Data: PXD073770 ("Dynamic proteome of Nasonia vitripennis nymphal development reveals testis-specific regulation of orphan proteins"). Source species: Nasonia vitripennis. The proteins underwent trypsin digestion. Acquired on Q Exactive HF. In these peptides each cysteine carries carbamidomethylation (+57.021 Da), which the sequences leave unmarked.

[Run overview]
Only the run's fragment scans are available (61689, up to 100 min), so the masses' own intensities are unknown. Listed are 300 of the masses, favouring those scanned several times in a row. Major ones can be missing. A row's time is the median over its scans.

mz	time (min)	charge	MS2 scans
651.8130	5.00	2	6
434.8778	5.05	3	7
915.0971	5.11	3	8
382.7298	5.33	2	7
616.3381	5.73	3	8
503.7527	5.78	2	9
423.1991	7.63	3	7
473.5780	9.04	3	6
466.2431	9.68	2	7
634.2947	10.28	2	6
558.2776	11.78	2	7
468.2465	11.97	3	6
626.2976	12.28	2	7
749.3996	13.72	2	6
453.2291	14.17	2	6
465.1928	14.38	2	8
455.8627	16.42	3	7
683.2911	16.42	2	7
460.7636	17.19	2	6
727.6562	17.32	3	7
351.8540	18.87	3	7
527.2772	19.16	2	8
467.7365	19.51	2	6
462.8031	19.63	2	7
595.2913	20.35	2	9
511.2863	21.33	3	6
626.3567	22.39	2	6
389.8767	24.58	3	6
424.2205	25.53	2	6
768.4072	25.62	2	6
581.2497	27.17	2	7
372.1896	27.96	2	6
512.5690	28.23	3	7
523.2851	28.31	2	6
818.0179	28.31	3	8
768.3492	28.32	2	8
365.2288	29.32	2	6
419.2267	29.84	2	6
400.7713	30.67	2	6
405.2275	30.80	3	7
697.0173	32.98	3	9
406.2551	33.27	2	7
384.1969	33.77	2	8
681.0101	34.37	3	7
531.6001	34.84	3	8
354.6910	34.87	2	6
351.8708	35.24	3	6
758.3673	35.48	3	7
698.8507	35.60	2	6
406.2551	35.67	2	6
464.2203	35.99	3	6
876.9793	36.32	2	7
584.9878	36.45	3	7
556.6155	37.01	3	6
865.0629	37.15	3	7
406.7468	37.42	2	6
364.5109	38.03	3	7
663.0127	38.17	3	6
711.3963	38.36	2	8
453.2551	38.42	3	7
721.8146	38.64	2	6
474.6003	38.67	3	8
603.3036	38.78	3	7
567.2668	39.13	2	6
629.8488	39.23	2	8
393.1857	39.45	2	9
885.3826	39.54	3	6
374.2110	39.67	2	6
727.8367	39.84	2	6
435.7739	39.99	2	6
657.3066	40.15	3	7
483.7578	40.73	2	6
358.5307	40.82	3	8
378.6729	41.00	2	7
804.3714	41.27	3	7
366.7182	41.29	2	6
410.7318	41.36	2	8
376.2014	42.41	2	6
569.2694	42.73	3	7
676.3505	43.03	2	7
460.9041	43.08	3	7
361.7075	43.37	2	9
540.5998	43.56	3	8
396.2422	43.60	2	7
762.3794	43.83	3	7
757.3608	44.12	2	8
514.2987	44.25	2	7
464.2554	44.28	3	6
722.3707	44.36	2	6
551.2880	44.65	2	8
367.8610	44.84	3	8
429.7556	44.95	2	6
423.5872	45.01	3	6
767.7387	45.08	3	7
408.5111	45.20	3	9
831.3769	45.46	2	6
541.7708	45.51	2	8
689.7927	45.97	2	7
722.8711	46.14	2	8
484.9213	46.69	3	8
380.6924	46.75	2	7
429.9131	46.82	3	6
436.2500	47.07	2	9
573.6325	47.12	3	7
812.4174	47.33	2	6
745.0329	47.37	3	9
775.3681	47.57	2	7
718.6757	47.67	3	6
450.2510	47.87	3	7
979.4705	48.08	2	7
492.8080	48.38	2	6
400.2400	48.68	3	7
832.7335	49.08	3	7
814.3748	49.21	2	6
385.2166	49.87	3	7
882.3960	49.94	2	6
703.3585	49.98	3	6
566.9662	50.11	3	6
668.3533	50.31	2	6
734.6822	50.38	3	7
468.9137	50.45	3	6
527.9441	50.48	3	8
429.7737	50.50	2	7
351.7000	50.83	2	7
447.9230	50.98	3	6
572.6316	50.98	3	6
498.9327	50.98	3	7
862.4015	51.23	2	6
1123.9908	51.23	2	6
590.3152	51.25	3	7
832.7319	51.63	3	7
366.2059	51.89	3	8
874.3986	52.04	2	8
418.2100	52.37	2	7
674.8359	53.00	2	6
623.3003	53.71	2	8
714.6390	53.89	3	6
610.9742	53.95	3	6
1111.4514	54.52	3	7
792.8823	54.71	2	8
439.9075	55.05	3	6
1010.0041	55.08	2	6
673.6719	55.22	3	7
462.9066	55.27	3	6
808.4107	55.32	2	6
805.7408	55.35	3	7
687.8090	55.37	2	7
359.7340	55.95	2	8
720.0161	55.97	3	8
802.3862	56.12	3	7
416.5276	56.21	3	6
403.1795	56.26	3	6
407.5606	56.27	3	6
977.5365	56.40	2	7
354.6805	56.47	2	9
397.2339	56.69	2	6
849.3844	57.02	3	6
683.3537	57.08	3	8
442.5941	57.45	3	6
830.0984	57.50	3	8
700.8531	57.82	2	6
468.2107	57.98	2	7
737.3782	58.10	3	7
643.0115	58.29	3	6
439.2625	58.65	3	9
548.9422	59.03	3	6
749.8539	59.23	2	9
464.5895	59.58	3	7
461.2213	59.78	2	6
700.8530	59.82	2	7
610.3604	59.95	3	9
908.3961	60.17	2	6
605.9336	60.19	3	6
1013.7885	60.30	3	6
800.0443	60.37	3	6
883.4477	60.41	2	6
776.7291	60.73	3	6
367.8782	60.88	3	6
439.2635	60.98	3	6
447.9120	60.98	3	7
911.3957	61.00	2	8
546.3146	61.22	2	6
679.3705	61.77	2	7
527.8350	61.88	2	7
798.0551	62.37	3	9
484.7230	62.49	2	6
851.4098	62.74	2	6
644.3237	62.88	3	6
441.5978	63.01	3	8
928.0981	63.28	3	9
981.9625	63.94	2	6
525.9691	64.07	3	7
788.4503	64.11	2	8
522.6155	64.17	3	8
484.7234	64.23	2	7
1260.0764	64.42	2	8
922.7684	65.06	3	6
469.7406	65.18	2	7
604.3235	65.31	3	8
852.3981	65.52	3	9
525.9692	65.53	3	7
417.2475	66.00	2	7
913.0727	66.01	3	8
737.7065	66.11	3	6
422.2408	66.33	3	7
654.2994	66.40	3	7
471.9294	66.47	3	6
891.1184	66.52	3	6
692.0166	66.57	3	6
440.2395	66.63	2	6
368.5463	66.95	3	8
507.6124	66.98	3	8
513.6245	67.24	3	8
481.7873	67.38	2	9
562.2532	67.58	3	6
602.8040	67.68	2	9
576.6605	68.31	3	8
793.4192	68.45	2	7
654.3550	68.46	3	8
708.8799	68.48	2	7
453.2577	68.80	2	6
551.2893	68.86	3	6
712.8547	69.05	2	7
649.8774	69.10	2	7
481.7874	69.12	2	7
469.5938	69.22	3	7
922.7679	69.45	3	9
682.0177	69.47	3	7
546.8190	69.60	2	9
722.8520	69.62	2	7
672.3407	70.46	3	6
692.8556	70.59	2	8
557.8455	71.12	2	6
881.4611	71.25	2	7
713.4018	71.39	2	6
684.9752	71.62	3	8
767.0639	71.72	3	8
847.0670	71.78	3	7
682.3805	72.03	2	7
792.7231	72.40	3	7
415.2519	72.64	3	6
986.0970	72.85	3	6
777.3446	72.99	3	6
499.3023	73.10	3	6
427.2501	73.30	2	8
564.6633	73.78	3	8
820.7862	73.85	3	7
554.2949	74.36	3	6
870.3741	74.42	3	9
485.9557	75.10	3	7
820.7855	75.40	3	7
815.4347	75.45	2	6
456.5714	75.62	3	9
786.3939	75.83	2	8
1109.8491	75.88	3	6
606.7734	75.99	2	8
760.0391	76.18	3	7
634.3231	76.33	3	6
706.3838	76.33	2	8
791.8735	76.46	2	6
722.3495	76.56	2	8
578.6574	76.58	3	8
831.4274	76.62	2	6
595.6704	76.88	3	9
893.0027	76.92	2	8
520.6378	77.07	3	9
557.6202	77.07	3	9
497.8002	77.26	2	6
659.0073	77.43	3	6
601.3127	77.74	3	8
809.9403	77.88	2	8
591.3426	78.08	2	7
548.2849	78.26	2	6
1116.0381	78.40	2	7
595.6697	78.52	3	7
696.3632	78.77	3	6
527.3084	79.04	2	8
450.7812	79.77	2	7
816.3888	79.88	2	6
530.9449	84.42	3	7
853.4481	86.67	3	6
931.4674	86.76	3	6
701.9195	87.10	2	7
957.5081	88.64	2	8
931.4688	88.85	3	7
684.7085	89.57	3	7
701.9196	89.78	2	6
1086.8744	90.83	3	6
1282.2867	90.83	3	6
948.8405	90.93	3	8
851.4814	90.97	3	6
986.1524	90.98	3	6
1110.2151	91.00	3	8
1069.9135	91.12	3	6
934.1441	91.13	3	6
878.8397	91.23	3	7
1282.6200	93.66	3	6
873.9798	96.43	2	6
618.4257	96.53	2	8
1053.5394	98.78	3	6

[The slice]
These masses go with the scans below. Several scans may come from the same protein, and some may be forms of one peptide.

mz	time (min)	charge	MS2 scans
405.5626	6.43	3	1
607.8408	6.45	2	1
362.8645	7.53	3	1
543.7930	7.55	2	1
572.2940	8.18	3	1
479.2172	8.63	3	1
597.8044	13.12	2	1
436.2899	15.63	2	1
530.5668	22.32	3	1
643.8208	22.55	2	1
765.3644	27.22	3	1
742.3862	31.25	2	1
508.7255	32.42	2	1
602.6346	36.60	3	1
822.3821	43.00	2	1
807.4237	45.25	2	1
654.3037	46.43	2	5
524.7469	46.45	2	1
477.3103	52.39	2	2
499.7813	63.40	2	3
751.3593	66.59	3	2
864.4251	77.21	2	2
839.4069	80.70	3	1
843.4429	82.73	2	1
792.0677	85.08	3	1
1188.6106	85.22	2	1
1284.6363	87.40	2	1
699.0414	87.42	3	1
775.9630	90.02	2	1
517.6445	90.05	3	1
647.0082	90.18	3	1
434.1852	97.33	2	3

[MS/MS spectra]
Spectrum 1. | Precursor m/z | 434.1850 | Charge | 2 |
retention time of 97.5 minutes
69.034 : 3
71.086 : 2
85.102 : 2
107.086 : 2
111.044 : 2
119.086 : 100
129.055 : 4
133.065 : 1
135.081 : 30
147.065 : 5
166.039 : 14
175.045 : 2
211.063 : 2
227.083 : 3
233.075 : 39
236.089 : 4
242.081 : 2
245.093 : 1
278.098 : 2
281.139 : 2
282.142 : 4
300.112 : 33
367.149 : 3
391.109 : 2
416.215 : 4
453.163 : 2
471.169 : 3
ID: no peptide assigned

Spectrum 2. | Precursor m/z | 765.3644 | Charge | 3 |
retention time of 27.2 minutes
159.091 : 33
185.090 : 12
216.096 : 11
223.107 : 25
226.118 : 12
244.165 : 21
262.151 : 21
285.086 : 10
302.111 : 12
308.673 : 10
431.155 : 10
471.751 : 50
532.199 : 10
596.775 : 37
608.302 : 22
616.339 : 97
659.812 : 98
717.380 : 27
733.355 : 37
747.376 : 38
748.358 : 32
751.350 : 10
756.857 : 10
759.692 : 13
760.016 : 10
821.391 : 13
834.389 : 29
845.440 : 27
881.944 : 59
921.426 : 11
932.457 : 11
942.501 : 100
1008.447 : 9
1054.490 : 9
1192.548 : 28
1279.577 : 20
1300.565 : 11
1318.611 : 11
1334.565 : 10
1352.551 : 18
ID: WDETPGHGKGGETPGATPGVSTR
Confidence in the match: 90%
Alternatives: nothing close
Peak annotations: 616.34 [y6], 308.67 [y6++], 717.38 [y7], 845.44 [y9], 942.50 [y10], 471.75 [y10++], 881.94 [y19++], 932.46 [y20++], 1054.49 [y22++], 302.11 [b2], 431.16 [b3], 532.20 [b4], 1008.45 [b9], 1334.57 [b13-H2O], 759.69 [p-NH3+++], 226.12 [internal PGA], 159.09 [Imm-W]

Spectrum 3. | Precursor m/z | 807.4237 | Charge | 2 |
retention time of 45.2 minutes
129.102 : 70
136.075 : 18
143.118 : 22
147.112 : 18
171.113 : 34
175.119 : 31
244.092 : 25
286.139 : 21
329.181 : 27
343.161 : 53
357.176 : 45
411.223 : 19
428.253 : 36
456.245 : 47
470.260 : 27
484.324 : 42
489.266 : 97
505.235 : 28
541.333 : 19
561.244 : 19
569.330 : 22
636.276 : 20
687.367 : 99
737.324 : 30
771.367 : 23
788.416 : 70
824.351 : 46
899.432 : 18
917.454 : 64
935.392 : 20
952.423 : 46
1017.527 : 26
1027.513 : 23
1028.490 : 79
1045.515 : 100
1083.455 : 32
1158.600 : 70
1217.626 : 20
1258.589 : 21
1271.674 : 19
ID: VAGDLIQETPTPSASK
Confidence in the match: 99%
Alternatives: nothing close
Peak annotations: 147.11 [y1], 489.27 [y5], 687.37 [y7], 788.42 [y8], 917.45 [y9], 1045.52 [y10], 1158.60 [y11], 1271.67 [y12], 171.11 [b2], 343.16 [b4], 456.25 [b5], 569.33 [b6], 129.10 [y1-H2O], 1027.51 [y10-H2O], 1028.49 [y10-NH3], 143.12 [a2], 428.25 [a5], 541.33 [a6], 244.09 [internal AGD], 286.14 [internal GDL], 357.18 [internal AGDL], 470.26 [internal DLIQ]

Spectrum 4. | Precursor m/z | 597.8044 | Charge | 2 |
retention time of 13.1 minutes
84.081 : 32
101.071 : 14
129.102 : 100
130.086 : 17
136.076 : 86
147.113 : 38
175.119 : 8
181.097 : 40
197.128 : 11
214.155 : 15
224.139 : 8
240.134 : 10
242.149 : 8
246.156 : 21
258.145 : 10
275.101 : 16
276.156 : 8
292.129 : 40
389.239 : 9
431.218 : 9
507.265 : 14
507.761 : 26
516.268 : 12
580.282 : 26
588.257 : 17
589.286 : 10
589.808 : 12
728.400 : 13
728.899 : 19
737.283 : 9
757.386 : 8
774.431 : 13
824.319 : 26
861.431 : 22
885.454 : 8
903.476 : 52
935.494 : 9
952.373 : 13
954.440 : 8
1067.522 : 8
ID: YQEQKELEK
Confidence in the match: 99%
Alternatives: nothing close
Peak annotations: 147.11 [y1], 276.16 [y2], 389.24 [y3], 774.43 [y6], 903.48 [y7], 516.27 [y8++], 292.13 [b2], 129.10 [y1-H2O], 130.09 [y1-NH3], 258.15 [y2-H2O], 507.27 [y8-H2O++], 507.76 [y8-NH3++], 275.10 [b2-NH3], 589.29 [p-NH3++], 84.08 [Imm-K-NH3], 101.07 [Imm-Q], 136.08 [Imm-Y]

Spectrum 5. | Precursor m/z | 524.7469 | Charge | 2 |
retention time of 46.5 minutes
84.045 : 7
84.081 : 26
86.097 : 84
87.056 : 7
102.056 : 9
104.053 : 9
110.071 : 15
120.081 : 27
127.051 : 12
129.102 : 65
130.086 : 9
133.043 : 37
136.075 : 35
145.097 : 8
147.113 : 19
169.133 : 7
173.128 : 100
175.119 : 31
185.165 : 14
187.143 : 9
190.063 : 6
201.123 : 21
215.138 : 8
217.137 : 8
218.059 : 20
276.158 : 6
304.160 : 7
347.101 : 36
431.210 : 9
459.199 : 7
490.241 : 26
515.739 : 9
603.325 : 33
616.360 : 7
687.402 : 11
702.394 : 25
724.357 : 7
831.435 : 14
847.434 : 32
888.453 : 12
ID: CGEVIWER
Confidence in the match: 99%
Alternatives: nothing close
Peak annotations: 175.12 [y1], 304.16 [y2], 490.24 [y3], 603.33 [y4], 702.39 [y5], 831.44 [y6], 888.45 [y7], 218.06 [b2], 347.10 [b3], 133.04 [a1], 190.06 [a2], 515.74 [p-H2O++], 84.05 [Imm-E-H2O], 86.10 [Imm-L/I], 102.06 [Imm-E]

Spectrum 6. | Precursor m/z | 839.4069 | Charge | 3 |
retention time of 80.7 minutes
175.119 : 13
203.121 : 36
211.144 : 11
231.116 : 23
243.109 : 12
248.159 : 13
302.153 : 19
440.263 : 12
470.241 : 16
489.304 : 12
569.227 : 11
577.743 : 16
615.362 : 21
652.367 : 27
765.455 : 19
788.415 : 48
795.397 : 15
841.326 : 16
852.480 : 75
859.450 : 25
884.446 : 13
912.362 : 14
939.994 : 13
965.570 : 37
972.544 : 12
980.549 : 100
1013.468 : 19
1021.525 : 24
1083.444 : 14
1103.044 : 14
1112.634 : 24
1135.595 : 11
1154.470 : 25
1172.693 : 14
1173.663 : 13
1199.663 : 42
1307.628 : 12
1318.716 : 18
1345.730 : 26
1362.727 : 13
ID: GCGICHGVAGNAYSFLSLYQLTK
Confidence in the match: 90%
Alternatives: nothing close
Peak annotations: 248.16 [y2], 489.30 [y4], 652.37 [y5], 765.46 [y6], 852.48 [y7], 965.57 [y8], 1112.63 [y9], 1199.66 [y10], 1362.73 [y11], 1083.44 [b11], 1154.47 [b12], 577.74 [b12++], 569.23 [b12-NH3++], 243.11 [internal AGN]
Probable second peptide in the scan: MVAASVPPGHILPLYIAPLTNESK, 3+, precursor 840.13. Ions: 231.12 [b2], 302.15 [b3], 788.42 [y7], 859.45 [y8], 1135.60 [y10], 1345.73 [y12]

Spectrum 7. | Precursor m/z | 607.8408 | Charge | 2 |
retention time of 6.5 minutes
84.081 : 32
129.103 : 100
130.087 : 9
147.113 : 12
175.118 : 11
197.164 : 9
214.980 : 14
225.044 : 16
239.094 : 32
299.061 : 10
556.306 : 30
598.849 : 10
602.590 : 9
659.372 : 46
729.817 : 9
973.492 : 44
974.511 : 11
ID: KIAQDPEASKK
Confidence in the match: 90%
Alternatives: nothing close
Peak annotations: 147.11 [y1], 659.37 [y6], 973.49 [y9], 556.31 [b5], 129.10 [y1-H2O], 130.09 [y1-NH3], 84.08 [Imm-K-NH3]

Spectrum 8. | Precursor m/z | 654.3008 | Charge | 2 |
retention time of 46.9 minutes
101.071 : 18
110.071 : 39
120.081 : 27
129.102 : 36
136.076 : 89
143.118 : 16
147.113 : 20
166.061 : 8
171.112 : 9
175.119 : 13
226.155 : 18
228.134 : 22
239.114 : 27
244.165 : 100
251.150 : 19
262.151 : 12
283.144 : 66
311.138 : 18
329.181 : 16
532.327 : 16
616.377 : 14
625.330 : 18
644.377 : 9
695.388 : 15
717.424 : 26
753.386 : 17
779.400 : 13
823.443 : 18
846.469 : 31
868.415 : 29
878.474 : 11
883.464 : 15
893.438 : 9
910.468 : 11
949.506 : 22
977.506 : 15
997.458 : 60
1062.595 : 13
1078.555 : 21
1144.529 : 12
ID: YFEDQSYISR
Confidence in the match: 99%
Alternatives: nothing close
Peak annotations: 175.12 [y1], 262.15 [y2], 625.33 [y5], 753.39 [y6], 868.42 [y7], 997.46 [y8], 1144.53 [y9], 311.14 [b2], 283.14 [a2], 101.07 [Imm-Q], 120.08 [Imm-F], 136.08 [Imm-Y]
Probable second peptide in the scan: HTIQEGLVAIPK, 2+, precursor 653.38. Ions: 147.11 [y1], 239.11 [b2], 244.17 [y2], 779.40 [b7], 878.47 [b8], 949.51 [b9], 1062.60 [b10]

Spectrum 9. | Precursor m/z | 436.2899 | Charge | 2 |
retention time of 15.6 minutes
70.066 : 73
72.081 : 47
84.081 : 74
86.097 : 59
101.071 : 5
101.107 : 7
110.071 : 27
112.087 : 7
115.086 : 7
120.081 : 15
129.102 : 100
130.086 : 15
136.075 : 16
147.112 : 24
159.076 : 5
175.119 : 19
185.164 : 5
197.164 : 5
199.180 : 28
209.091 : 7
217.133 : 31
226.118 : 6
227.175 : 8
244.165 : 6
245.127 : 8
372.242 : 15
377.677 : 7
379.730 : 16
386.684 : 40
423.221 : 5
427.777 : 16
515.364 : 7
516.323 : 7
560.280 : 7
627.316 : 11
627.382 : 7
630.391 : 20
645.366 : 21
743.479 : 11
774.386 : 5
ID: KLDVLRK
Confidence in the match: 98%
Alternatives: nothing close
Peak annotations: 147.11 [y1], 515.36 [y4], 630.39 [y5], 743.48 [y6], 372.24 [y6++], 129.10 [y1-H2O], 130.09 [y1-NH3], 101.11 [a1], 427.78 [p-NH3++], 72.08 [Imm-V], 84.08 [Imm-K-NH3], 86.10 [Imm-L/I], 112.09 [Imm-R-NH3]

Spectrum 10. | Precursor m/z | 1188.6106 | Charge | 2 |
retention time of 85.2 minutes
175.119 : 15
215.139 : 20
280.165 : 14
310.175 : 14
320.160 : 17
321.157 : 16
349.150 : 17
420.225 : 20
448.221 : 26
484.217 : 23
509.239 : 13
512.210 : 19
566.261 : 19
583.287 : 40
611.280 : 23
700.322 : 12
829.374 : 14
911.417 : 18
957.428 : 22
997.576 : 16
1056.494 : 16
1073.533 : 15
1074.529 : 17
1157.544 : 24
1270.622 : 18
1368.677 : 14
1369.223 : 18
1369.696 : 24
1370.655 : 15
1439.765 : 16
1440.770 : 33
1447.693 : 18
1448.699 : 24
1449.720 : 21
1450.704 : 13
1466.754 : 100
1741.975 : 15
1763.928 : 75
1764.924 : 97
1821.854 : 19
ID: VYGAGYPSLPVLTVQEFYDQK selected as M+2
Confidence in the match: 99%
Alternatives: nothing close
Peak annotations: 700.32 [y5], 829.37 [y6], 957.43 [y7], 1056.49 [y8], 1157.54 [y9], 1270.62 [y10], 1369.70 [y11], 1466.75 [y12], 1763.93 [y15], 320.16 [b3], 448.22 [b5], 611.28 [b6], 1449.72 [y12-NH3], 420.23 [a5], 583.29 [a6], 215.14 [internal LT], 349.15 [internal YGAG], 1764.92 [y15 M+1]

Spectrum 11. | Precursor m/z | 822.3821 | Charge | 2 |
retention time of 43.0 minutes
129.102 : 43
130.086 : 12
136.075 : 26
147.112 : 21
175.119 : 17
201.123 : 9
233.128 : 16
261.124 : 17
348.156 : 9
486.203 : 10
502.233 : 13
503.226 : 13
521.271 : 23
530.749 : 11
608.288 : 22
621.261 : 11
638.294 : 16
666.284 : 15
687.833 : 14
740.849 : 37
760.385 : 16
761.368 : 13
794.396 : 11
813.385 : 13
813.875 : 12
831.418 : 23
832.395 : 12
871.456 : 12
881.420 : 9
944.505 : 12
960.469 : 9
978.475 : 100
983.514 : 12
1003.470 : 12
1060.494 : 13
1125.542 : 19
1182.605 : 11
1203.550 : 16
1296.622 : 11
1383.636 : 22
ID: YPSGNFPSSVGSTTDK
Confidence in the match: 99%
Alternatives: nothing close
Peak annotations: 147.11 [y1], 608.29 [y6], 794.40 [y8], 881.42 [y9], 978.48 [y10], 1125.54 [y11], 1296.62 [y13], 1383.64 [y14], 740.85 [y15++], 261.12 [b2], 348.16 [b3], 666.28 [b6], 129.10 [y1-H2O], 130.09 [y1-NH3], 960.47 [y10-H2O], 233.13 [a2], 638.29 [a6], 813.39 [p-H2O++], 813.88 [p-NH3++], 503.23 [internal PSGNF], 136.08 [Imm-Y]

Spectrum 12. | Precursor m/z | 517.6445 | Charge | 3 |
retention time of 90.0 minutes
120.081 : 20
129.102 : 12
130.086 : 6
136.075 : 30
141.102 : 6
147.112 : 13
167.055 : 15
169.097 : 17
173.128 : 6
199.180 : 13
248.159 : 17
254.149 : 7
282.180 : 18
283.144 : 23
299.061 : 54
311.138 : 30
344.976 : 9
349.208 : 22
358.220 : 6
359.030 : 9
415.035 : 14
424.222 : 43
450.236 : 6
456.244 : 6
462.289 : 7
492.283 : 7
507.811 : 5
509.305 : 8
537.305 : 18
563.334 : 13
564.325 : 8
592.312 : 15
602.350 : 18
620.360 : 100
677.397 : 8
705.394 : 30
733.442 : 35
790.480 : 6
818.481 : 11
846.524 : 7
ID: YFLLPALLGTLTTK
Confidence in the match: 99%
Alternatives: nothing close
Peak annotations: 147.11 [y1], 248.16 [y2], 349.21 [y3], 462.29 [y4], 563.33 [y5], 620.36 [y6], 733.44 [y7], 846.52 [y8], 507.81 [y10++], 311.14 [b2], 424.22 [b3], 537.31 [b4], 705.39 [b6], 818.48 [b7], 129.10 [y1-H2O], 130.09 [y1-NH3], 602.35 [y6-H2O], 358.22 [y7-H2O++], 283.14 [a2], 677.40 [a6], 790.48 [a7], 141.10 [internal PA-CO], 169.10 [internal PA], 282.18 [internal LPA], 120.08 [Imm-F], 136.08 [Imm-Y]

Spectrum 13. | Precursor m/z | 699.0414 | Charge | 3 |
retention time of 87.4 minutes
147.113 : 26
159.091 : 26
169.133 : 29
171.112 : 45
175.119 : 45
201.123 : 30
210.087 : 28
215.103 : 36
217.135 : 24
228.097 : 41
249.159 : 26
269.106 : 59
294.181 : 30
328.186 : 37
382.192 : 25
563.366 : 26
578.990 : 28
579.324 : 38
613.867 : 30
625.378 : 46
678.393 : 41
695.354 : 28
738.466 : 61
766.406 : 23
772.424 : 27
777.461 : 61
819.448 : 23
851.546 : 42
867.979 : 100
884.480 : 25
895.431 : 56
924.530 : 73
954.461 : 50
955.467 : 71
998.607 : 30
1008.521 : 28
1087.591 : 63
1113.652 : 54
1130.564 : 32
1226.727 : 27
ID: MHLVDVAELYFVDFLKR
Confidence in the match: 99%
Alternatives: nothing close
Peak annotations: 175.12 [y1], 563.37 [y4], 678.39 [y5], 777.46 [y6], 924.53 [y7], 1087.59 [y8], 269.11 [b2], 382.19 [b3], 695.35 [b6], 895.43 [b8], 1008.52 [b9], 328.19 [internal LVD]

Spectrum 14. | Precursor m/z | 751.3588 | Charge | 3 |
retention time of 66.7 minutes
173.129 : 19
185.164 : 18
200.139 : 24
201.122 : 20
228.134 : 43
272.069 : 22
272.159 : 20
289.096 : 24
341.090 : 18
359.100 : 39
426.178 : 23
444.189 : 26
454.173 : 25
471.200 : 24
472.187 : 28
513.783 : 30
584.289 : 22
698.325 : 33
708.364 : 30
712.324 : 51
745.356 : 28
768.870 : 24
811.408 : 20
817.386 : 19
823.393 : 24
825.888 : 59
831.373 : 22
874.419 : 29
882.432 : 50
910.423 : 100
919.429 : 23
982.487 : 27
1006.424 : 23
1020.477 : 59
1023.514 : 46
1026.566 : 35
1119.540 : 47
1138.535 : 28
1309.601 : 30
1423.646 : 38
ID: QCSIININGNDISDEFREK
Confidence in the match: 99%
Alternatives: nothing close
Peak annotations: 708.36 [y5], 823.39 [y6], 910.42 [y7], 1023.51 [y8], 1138.54 [y9], 1309.60 [y11], 1423.65 [y12], 712.32 [y12++], 768.87 [y13++], 825.89 [y14++], 882.43 [y15++], 982.49 [y17++], 289.10 [b2], 272.07 [b2-NH3], 359.10 [b3-NH3], 471.20 [b4-H2O], 472.19 [b4-NH3], 584.29 [b5-H2O], 698.33 [b6-H2O], 811.41 [b7-H2O], 745.36 [p-H2O+++], 173.13 [internal SI-CO], 200.14 [internal IN-CO], 201.12 [internal SI], 228.13 [internal IN]

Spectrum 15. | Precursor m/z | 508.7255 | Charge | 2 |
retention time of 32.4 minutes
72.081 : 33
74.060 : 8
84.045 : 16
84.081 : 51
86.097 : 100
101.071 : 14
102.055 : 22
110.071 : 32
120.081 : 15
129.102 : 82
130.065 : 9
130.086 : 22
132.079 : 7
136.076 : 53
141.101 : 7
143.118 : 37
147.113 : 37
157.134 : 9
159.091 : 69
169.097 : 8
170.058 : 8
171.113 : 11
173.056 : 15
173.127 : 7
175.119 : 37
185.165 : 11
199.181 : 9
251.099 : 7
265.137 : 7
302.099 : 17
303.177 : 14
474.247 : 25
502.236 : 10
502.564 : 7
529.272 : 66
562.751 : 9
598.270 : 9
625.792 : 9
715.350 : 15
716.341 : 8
ID: DGEWPEQR
Confidence in the match: 99%
Alternatives: nothing close
Peak annotations: 175.12 [y1], 303.18 [y2], 529.27 [y4], 265.14 [y4++], 715.35 [y5], 173.06 [b2], 302.10 [b3], 84.05 [Imm-E-H2O], 101.07 [Imm-Q], 102.06 [Imm-E], 159.09 [Imm-W]

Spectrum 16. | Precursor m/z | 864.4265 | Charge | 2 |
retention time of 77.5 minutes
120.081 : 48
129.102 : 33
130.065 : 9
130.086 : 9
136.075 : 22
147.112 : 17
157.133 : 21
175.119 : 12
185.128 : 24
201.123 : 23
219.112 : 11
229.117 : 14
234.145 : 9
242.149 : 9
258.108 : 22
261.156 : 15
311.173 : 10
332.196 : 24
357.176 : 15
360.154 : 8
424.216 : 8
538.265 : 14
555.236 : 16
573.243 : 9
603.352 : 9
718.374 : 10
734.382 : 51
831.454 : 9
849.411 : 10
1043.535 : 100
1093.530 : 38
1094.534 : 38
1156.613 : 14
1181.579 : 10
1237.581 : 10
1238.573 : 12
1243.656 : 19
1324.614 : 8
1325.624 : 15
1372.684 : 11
ID: unassigned
Part of the spectrum fits: AIFASGSPFDPVNYGGK, 2+, precursor 863.93. Ions: 147.11 [y1], 185.13 [b2], 261.16 [y3], 332.20 [b3], 424.22 [y4], 538.27 [y5], 734.38 [y7], 849.41 [y8], 1093.53 [y10], 1237.58 [y12], 1324.61 [y13]

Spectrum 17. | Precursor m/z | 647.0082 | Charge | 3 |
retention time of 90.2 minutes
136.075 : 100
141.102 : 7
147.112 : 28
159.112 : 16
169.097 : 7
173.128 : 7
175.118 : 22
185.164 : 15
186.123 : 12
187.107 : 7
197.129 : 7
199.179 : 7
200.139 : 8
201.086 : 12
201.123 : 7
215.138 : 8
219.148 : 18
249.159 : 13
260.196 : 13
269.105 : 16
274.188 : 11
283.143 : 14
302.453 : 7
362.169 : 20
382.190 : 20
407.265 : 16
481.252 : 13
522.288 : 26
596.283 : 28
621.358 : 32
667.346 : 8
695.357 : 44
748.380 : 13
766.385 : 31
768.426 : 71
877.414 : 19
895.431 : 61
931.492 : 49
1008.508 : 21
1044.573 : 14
Relative to scan 13, this peptide measures about 156.10 Da lighter. The peaks in common include scan 13's b2, b3, b6, b8 and b9. Shifted by that mass: scan 13's y4 to 407.27 (y3 here), y5 to 522.29 (y4 here), y6 to 621.36 (y5 here), y7 to 768.43 (y6 here), y8 to 931.49 (y7 here).
ID: MHLVDVAELYFVDFLK
Confidence in the match: 99%
Alternatives: nothing close
Peak annotations: 147.11 [y1], 260.20 [y2], 407.27 [y3], 522.29 [y4], 621.36 [y5], 768.43 [y6], 931.49 [y7], 1044.57 [y8], 269.11 [b2], 382.19 [b3], 481.25 [b4], 596.28 [b5], 695.36 [b6], 766.39 [b7], 895.43 [b8], 1008.51 [b9], 748.38 [b7-H2O], 877.41 [b8-H2O], 201.09 [internal AE], 362.17 [internal FVD], 136.08 [Imm-Y]

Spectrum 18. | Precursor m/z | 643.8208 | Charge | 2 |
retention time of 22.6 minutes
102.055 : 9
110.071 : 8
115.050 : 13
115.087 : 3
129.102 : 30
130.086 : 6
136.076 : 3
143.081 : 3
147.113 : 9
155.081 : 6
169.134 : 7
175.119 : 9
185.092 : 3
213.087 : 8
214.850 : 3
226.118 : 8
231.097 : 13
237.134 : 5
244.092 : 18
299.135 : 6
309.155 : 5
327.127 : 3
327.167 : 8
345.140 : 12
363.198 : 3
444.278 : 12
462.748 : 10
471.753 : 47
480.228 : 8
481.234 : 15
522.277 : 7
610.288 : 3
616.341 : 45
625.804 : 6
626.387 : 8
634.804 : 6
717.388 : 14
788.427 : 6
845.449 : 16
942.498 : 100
Relative to scan 2, this peptide measures about 1007.44 Da lighter. Recurring here: that scan's y6, y7, y9, y10 and y10++.
ID: GGETPGATPGVSTR
Confidence in the match: 99%
Alternatives: nothing close
Peak annotations: 175.12 [y1], 363.20 [y3], 616.34 [y6], 717.39 [y7], 788.43 [y8], 845.45 [y9], 942.50 [y10], 471.75 [y10++], 522.28 [y11++], 115.05 [b2], 244.09 [b3], 345.14 [b4], 462.75 [y10-H2O++], 327.13 [b4-H2O], 155.08 [internal PG], 213.09 [internal ET-H2O], 226.12 [internal PGA], 231.10 [internal ET], 327.17 [internal TPGA], 102.06 [Imm-E]

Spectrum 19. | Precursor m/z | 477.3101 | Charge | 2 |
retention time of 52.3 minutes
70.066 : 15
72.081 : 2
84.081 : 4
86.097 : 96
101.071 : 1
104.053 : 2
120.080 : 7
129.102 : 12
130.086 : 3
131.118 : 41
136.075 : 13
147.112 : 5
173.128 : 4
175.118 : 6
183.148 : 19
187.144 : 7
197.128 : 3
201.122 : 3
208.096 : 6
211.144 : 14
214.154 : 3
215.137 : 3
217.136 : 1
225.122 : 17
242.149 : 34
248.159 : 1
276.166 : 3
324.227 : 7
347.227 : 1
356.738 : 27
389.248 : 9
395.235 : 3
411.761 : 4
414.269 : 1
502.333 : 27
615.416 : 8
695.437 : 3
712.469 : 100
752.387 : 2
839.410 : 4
ID: LQPIIITR
Confidence in the match: 99%
Alternatives: nothing close
Peak annotations: 175.12 [y1], 276.17 [y2], 389.25 [y3], 502.33 [y4], 615.42 [y5], 712.47 [y6], 356.74 [y6++], 242.15 [b2], 695.44 [y6-NH3], 411.76 [y7-H2O++], 225.12 [b2-NH3], 214.15 [a2], 183.15 [internal PI-CO], 187.14 [internal IT-CO], 197.13 [internal IT-H2O], 211.14 [internal PI], 215.14 [internal IT], 324.23 [internal PII], 70.07 [Imm-P], 86.10 [Imm-L/I], 101.07 [Imm-Q]

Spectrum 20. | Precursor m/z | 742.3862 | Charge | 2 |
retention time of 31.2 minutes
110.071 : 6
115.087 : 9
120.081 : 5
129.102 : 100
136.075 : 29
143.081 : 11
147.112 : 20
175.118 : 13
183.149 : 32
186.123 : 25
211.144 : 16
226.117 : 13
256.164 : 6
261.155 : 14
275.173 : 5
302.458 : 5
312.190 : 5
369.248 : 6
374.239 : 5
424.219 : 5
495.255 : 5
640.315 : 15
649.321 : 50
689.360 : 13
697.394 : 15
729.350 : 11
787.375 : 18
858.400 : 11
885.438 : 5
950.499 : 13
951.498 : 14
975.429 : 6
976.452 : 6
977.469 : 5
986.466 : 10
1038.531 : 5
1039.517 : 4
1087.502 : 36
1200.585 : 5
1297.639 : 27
ID: not identified

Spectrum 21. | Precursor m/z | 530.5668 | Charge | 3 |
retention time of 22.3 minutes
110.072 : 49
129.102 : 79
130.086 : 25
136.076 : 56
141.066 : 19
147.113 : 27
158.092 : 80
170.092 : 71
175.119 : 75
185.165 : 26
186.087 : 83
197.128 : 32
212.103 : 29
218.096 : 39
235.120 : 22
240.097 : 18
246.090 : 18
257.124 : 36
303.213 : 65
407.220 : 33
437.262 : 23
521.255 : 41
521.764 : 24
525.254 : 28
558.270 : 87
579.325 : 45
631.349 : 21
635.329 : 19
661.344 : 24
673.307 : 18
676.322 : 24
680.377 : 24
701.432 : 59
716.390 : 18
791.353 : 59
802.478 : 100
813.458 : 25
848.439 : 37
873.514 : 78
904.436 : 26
ID: NMDNPNIDEEDKR
Confidence in the match: 99%
Alternatives: nothing close
Peak annotations: 175.12 [y1], 303.21 [y2], 676.32 [y5], 791.35 [y6], 904.44 [y7], 558.27 [y9++], 246.09 [b2], 158.09 [y1-NH3], 218.10 [a2]
Probable second peptide in the scan: NAATGLDIKR, 2+, precursor 529.80. Ions: 186.09 [b2], 257.12 [b3], 701.43 [y6], 802.48 [y7], 873.51 [y8]

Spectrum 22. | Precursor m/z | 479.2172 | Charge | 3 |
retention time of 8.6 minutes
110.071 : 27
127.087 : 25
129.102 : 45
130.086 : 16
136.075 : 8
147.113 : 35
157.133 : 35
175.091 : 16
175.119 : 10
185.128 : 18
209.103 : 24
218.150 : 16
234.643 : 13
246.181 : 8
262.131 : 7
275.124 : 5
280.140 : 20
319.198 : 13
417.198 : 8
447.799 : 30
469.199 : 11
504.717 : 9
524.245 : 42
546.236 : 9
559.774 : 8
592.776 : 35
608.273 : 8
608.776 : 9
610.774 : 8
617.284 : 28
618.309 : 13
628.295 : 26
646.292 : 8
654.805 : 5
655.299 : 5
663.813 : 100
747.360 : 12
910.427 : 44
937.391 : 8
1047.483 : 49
ID: AMDEYKDDHRR
Confidence in the match: 90%
Alternatives: nothing close
Peak annotations: 175.12 [y1], 234.64 [y3++], 559.77 [y8++], 617.28 [y9++], 608.27 [y9-H2O++], 608.78 [y9-NH3++], 175.09 [a2], 110.07 [Imm-H], 136.08 [Imm-Y]

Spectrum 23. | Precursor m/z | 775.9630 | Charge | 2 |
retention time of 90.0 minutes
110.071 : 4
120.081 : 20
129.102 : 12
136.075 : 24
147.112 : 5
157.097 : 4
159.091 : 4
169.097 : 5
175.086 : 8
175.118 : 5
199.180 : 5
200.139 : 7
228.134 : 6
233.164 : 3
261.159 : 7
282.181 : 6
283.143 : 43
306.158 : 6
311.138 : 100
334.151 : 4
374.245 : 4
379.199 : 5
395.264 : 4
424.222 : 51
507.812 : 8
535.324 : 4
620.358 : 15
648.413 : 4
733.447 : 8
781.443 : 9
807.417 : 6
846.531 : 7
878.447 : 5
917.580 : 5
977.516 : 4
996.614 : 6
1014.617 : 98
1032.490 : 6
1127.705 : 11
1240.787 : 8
Same neutral mass as scan 12, at another charge and at about the same time. Recurring here: scan 12's b2, b3, y1, y6, y7, y8 and y10++.
ID: YFLLPALLGTLTTK
Confidence in the match: 99%
Alternatives: nothing close
Peak annotations: 147.11 [y1], 620.36 [y6], 733.45 [y7], 846.53 [y8], 1014.62 [y10], 507.81 [y10++], 1127.71 [y11], 1240.79 [y12], 311.14 [b2], 424.22 [b3], 129.10 [y1-H2O], 996.61 [y10-H2O], 283.14 [a2], 169.10 [internal PA], 233.16 [internal FL-CO], 261.16 [internal FL], 282.18 [internal LPA], 374.25 [internal FLL], 395.26 [internal LLPA], 120.08 [Imm-F], 136.08 [Imm-Y]

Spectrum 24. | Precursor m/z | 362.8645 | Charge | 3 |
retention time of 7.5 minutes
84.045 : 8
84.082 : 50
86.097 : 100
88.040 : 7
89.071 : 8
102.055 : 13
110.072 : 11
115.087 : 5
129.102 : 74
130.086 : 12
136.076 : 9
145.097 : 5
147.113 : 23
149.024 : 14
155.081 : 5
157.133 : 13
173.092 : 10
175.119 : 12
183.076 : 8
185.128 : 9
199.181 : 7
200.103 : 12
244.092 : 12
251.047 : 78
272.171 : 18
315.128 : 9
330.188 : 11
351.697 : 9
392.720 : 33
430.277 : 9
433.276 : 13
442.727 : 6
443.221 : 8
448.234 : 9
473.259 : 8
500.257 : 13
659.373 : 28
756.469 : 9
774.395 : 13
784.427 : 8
ID: IAQDPEASKK
Confidence in the match: 99%
Alternatives: nothing close
Peak annotations: 147.11 [y1], 433.28 [y4], 659.37 [y6], 330.19 [y6++], 774.40 [y7], 185.13 [b2], 129.10 [y1-H2O], 130.09 [y1-NH3], 442.73 [y8-H2O++], 443.22 [y8-NH3++], 157.13 [a2], 315.13 [internal AQD], 84.05 [Imm-E-H2O], 84.08 [Imm-K-NH3], 86.10 [Imm-L/I], 88.04 [Imm-D], 102.06 [Imm-E]

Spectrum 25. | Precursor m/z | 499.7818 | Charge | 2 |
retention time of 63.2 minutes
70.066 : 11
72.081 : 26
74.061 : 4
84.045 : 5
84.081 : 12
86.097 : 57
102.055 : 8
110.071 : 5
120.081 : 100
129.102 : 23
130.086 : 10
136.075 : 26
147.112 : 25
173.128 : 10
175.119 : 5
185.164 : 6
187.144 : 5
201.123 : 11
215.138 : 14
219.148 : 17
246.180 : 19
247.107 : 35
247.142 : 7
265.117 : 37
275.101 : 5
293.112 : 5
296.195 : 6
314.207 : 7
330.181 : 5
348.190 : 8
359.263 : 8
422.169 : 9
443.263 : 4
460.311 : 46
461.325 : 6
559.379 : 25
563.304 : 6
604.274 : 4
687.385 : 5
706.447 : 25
ID: EYFVTLVK
Confidence in the match: 99%
Alternatives: nothing close
Peak annotations: 147.11 [y1], 246.18 [y2], 359.26 [y3], 460.31 [y4], 559.38 [y5], 706.45 [y6], 293.11 [b2], 129.10 [y1-H2O], 130.09 [y1-NH3], 275.10 [b2-H2O], 422.17 [b3-H2O], 102.06 [a1], 265.12 [a2], 173.13 [internal VT-CO], 187.14 [internal TL-CO], 201.12 [internal VT], 215.14 [internal TL], 219.15 [internal FV-CO], 247.14 [internal FV], 296.20 [internal VTL-H2O], 314.21 [internal VTL], 330.18 [internal FVT-H2O], 348.19 [internal FVT], 72.08 [Imm-V], 74.06 [Imm-T], 84.05 [Imm-E-H2O], 84.08 [Imm-K-NH3], 86.10 [Imm-L/I], 120.08 [Imm-F], 136.08 [Imm-Y]

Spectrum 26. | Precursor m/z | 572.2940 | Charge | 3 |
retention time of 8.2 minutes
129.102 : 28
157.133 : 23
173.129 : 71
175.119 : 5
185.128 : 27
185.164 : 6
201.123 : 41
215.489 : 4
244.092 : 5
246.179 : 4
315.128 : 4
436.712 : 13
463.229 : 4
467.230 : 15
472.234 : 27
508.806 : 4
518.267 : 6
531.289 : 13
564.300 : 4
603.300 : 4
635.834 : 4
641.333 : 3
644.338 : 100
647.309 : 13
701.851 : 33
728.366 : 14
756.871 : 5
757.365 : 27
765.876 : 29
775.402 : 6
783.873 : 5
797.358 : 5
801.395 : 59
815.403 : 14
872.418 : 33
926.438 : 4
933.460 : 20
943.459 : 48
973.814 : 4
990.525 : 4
Against scan 24, this peptide measures about 628.29 Da heavier. Recurring here: that scan's b2. Shifted by that mass, divided by the ion's charge: that scan's y1 to 775.40 (y6 here), y6++ to 644.34 (y11++ here).
ID: IAQDPEASKKESQQR
Confidence in the match: 99%
Alternatives: nothing close
Peak annotations: 175.12 [y1], 518.27 [y4], 647.31 [y5], 775.40 [y6], 990.53 [y8], 531.29 [y9++], 644.34 [y11++], 701.85 [y12++], 765.88 [y13++], 801.40 [y14++], 185.13 [b2], 756.87 [y13-H2O++], 757.37 [y13-NH3++], 157.13 [a2], 244.09 [internal QD], 315.13 [internal AQD]

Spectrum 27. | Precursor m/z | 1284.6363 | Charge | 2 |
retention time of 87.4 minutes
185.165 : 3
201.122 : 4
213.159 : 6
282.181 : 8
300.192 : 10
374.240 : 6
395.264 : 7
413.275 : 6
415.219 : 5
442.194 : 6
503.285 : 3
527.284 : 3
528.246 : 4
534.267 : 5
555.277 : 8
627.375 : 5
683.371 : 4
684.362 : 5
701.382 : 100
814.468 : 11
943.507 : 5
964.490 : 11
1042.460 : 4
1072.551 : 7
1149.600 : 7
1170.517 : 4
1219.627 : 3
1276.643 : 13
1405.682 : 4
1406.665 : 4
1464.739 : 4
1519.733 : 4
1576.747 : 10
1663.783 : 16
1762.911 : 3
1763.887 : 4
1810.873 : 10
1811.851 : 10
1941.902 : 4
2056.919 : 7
ID: LVSLVDMFSGNEGFEEIPTENIK
Confidence in the match: 99%
Alternatives: nothing close
Peak annotations: 374.24 [y3], 503.29 [y4], 701.38 [y6], 814.47 [y7], 943.51 [y8], 1072.55 [y9], 1219.63 [y10], 1276.64 [y11], 1405.68 [y12], 1519.73 [y13], 1576.75 [y14], 1663.78 [y15], 1810.87 [y16], 1941.90 [y17], 2056.92 [y18], 213.16 [b2], 300.19 [b3], 413.28 [b4], 627.38 [b6], 683.37 [y6-H2O], 684.36 [y6-NH3], 282.18 [b3-H2O], 395.26 [b4-H2O], 185.17 [a2], 201.12 [internal SL], 415.22 [internal SLVD], 442.19 [internal PTEN], 555.28 [internal PTENI]

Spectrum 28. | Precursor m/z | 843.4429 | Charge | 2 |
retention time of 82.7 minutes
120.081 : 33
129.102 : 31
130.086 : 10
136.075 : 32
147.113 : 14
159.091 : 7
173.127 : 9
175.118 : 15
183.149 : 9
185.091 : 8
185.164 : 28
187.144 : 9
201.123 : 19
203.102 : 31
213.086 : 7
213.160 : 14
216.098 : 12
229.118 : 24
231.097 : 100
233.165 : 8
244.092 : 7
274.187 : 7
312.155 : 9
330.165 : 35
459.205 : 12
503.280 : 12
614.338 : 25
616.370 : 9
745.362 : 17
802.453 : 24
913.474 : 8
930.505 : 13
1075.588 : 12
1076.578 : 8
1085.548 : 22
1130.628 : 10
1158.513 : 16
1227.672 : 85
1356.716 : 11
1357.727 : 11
ID: TEVEPSIQWLENLK
Confidence in the match: 99%
Alternatives: nothing close
Peak annotations: 147.11 [y1], 503.28 [y4], 616.37 [y5], 802.45 [y6], 930.51 [y7], 1130.63 [y9], 1227.67 [y10], 614.34 [y10++], 1356.72 [y11], 231.10 [b2], 330.17 [b3], 459.21 [b4], 129.10 [y1-H2O], 130.09 [y1-NH3], 913.47 [y7-NH3], 213.09 [b2-H2O], 312.16 [b3-H2O], 203.10 [a2], 173.13 [internal SI-CO], 185.09 [internal PS], 201.12 [internal SI], 216.10 [internal EN-CO], 229.12 [internal EV], 244.09 [internal EN], 159.09 [Imm-W], 1357.73 [y11 M+1]

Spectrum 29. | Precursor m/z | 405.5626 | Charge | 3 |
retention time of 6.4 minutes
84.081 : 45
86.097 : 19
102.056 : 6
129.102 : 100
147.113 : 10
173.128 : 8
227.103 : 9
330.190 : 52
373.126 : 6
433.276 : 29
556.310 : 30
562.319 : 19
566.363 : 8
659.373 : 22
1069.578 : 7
The same neutral mass as scan 7, in a different charge state and at about the same time. Shared peaks include that scan's b5, y1 and y6.
ID: KIAQDPEASKK
Confidence in the match: 90%
Alternatives: nothing close
Peak annotations: 147.11 [y1], 433.28 [y4], 562.32 [y5], 659.37 [y6], 330.19 [y6++], 556.31 [b5], 129.10 [y1-H2O], 227.10 [internal PE], 84.08 [Imm-K-NH3], 86.10 [Imm-L/I], 102.06 [Imm-E]

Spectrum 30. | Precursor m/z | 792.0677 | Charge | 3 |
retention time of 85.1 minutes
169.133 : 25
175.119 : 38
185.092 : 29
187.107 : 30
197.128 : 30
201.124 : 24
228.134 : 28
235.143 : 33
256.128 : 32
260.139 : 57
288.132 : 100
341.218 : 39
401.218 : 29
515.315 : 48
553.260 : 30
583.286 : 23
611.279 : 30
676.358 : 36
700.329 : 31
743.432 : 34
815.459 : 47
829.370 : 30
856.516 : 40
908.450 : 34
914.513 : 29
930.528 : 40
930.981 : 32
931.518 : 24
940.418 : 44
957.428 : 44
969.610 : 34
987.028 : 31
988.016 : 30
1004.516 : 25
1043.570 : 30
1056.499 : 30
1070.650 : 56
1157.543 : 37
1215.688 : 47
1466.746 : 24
ID: VYGAGYPSLPVLTVQEFYDQK
Confidence in the match: 90%
Alternatives: nothing close
Peak annotations: 553.26 [y4], 700.33 [y5], 829.37 [y6], 957.43 [y7], 1056.50 [y8], 1157.54 [y9], 1466.75 [y12], 611.28 [b6], 908.45 [b9], 235.14 [a2], 583.29 [a6]

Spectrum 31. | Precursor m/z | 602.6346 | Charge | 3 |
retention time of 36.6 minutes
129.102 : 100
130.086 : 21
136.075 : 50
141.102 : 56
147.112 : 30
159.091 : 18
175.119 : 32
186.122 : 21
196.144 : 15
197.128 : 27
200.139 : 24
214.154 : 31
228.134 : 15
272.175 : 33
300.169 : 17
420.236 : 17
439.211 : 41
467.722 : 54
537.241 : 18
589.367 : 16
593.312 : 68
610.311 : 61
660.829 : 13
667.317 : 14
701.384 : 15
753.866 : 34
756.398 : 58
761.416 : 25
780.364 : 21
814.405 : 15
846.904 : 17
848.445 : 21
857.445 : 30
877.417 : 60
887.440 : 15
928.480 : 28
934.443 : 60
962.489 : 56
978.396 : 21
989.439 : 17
ID: IWDATPGHATPGATTPGR
Confidence in the match: 90%
Alternatives: nothing close
Peak annotations: 175.12 [y1], 756.40 [y8], 857.45 [y9], 928.48 [y10], 610.31 [y13++], 660.83 [y14++], 753.87 [y16++], 846.90 [y17++], 300.17 [b2], 272.18 [a2], 159.09 [Imm-W]
Probable second peptide in the scan: QINSGDSITIR, 2+, precursor 602.32. Ions: 589.37 [y5], 761.42 [y7], 848.45 [y8], 962.49 [y9]

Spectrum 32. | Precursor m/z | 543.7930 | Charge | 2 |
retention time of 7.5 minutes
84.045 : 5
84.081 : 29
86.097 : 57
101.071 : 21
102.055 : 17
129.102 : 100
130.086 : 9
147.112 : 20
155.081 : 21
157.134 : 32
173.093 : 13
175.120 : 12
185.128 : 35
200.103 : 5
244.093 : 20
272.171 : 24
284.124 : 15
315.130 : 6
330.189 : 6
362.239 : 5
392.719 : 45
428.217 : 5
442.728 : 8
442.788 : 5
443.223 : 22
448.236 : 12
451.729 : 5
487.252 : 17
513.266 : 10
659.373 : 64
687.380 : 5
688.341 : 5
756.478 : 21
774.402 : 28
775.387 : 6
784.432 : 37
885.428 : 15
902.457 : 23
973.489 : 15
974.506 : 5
The same neutral mass as scan 24, at another charge and at about the same time. The peaks in common include scan 24's b2, y1, y6, y6++ and y7.
ID: IAQDPEASKK
Confidence in the match: 99%
Alternatives: nothing close
Peak annotations: 147.11 [y1], 362.24 [y3], 659.37 [y6], 330.19 [y6++], 774.40 [y7], 902.46 [y8], 451.73 [y8++], 973.49 [y9], 487.25 [y9++], 185.13 [b2], 428.22 [b4], 129.10 [y1-H2O], 130.09 [y1-NH3], 885.43 [y8-NH3], 442.73 [y8-H2O++], 443.22 [y8-NH3++], 157.13 [a2], 200.10 [internal AQ], 244.09 [internal QD], 315.13 [internal AQD], 513.27 [internal PEASK], 84.05 [Imm-E-H2O], 84.08 [Imm-K-NH3], 86.10 [Imm-L/I], 101.07 [Imm-Q], 102.06 [Imm-E]

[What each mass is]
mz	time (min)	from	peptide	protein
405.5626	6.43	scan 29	KIAQDPEASKK	Immunoglobulin-binding protein 1 (A0A7M7G8Z2)
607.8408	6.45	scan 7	KIAQDPEASKK	Immunoglobulin-binding protein 1 (A0A7M7G8Z2)
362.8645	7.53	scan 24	IAQDPEASKK	Immunoglobulin-binding protein 1 (A0A7M7G8Z2)
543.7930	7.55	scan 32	IAQDPEASKK	Immunoglobulin-binding protein 1 (A0A7M7G8Z2)
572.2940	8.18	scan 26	IAQDPEASKKESQQR	Immunoglobulin-binding protein 1 (A0A7M7G8Z2)
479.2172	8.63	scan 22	AMDEYKDDHRR	Immunoglobulin-binding protein 1 (A0A7M7G8Z2)
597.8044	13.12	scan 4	YQEQKELEK	Immunoglobulin-binding protein 1 (A0A7M7G8Z2)
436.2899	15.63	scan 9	KLDVLRK	Immunoglobulin-binding protein 1 (A0A7M7G8Z2)
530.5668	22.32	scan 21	NMDNPNIDEEDKR	Immunoglobulin-binding protein 1 (A0A7M7G8Z2)
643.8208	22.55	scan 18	GGETPGATPGVSTR	Splicing factor 3B subunit 1 (A0A7M7LIU0)
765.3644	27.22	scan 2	WDETPGHGKGGETPGATPGVSTR	Splicing factor 3B subunit 1 (A0A7M7LIU0)
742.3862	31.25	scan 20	unlabelled	-
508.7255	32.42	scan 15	DGEWPEQR	Immunoglobulin-binding protein 1 (A0A7M7G8Z2)
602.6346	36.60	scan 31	IWDATPGHATPGATTPGR	Splicing factor 3B subunit 1 (A0A7M7LIU0)
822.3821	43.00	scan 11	YPSGNFPSSVGSTTDK	LanC-like protein 2 (A0A7M7QI49)
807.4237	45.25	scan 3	VAGDLIQETPTPSASK	Splicing factor 3B subunit 1 (A0A7M7LIU0)
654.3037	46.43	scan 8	YFEDQSYISR	LanC-like protein 2 (A0A7M7QI49)
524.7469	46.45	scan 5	CGEVIWER	LanC-like protein 2 (A0A7M7QI49)
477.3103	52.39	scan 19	LQPIIITR	Immunoglobulin-binding protein 1 (A0A7M7G8Z2)
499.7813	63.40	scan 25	EYFVTLVK	Immunoglobulin-binding protein 1 (A0A7M7G8Z2)
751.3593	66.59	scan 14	QCSIININGNDISDEFREK	LanC-like protein 2 (A0A7M7QI49)
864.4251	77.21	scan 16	unlabelled	-
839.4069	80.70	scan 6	GCGICHGVAGNAYSFLSLYQLTK	LanC-like protein 2 (A0A7M7QI49)
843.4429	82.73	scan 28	TEVEPSIQWLENLK	LanC-like protein 2 (A0A7M7QI49)
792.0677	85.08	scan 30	VYGAGYPSLPVLTVQEFYDQK	Immunoglobulin-binding protein 1 (A0A7M7G8Z2)
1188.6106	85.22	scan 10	VYGAGYPSLPVLTVQEFYDQK selected as M+2	Immunoglobulin-binding protein 1 (A0A7M7G8Z2)
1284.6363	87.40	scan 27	LVSLVDMFSGNEGFEEIPTENIK	Immunoglobulin-binding protein 1 (A0A7M7G8Z2)
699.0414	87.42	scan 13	MHLVDVAELYFVDFLKR	Immunoglobulin-binding protein 1 (A0A7M7G8Z2)
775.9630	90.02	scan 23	YFLLPALLGTLTTK	Immunoglobulin-binding protein 1 (A0A7M7G8Z2)
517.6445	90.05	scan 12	YFLLPALLGTLTTK	Immunoglobulin-binding protein 1 (A0A7M7G8Z2)
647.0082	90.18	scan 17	MHLVDVAELYFVDFLK	Immunoglobulin-binding protein 1 (A0A7M7G8Z2)
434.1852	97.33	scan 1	unlabelled	-

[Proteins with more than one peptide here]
- Scans 2, 3, 18 and 31: 4 peptides of Splicing factor 3B subunit 1 (A0A7M7LIU0). These scans cover residues 231-271 and 312-327 of its 1314 residues.
- Scans 4, 7, 9, 10, 12, 13, 15, 17, 19, 21, 22, 23, 24, 25, 26, 27, 29, 30 and 32: 15 peptides of Immunoglobulin-binding protein 1 (100123895, A0A7M7G8Z2). These scans cover residues 66-102, 110-126, 173-209, 234-249, 256-263, 270-290, 293-300 and 346-356 of its 365 residues.
- Scans 5, 6, 8, 11, 14 and 28: 6 peptides of LanC-like protein 2 (100121604, A0A7M7QI49). These scans cover residues 64-82, 126-135, 294-323, 357-364 and 370-392 of its 451 residues.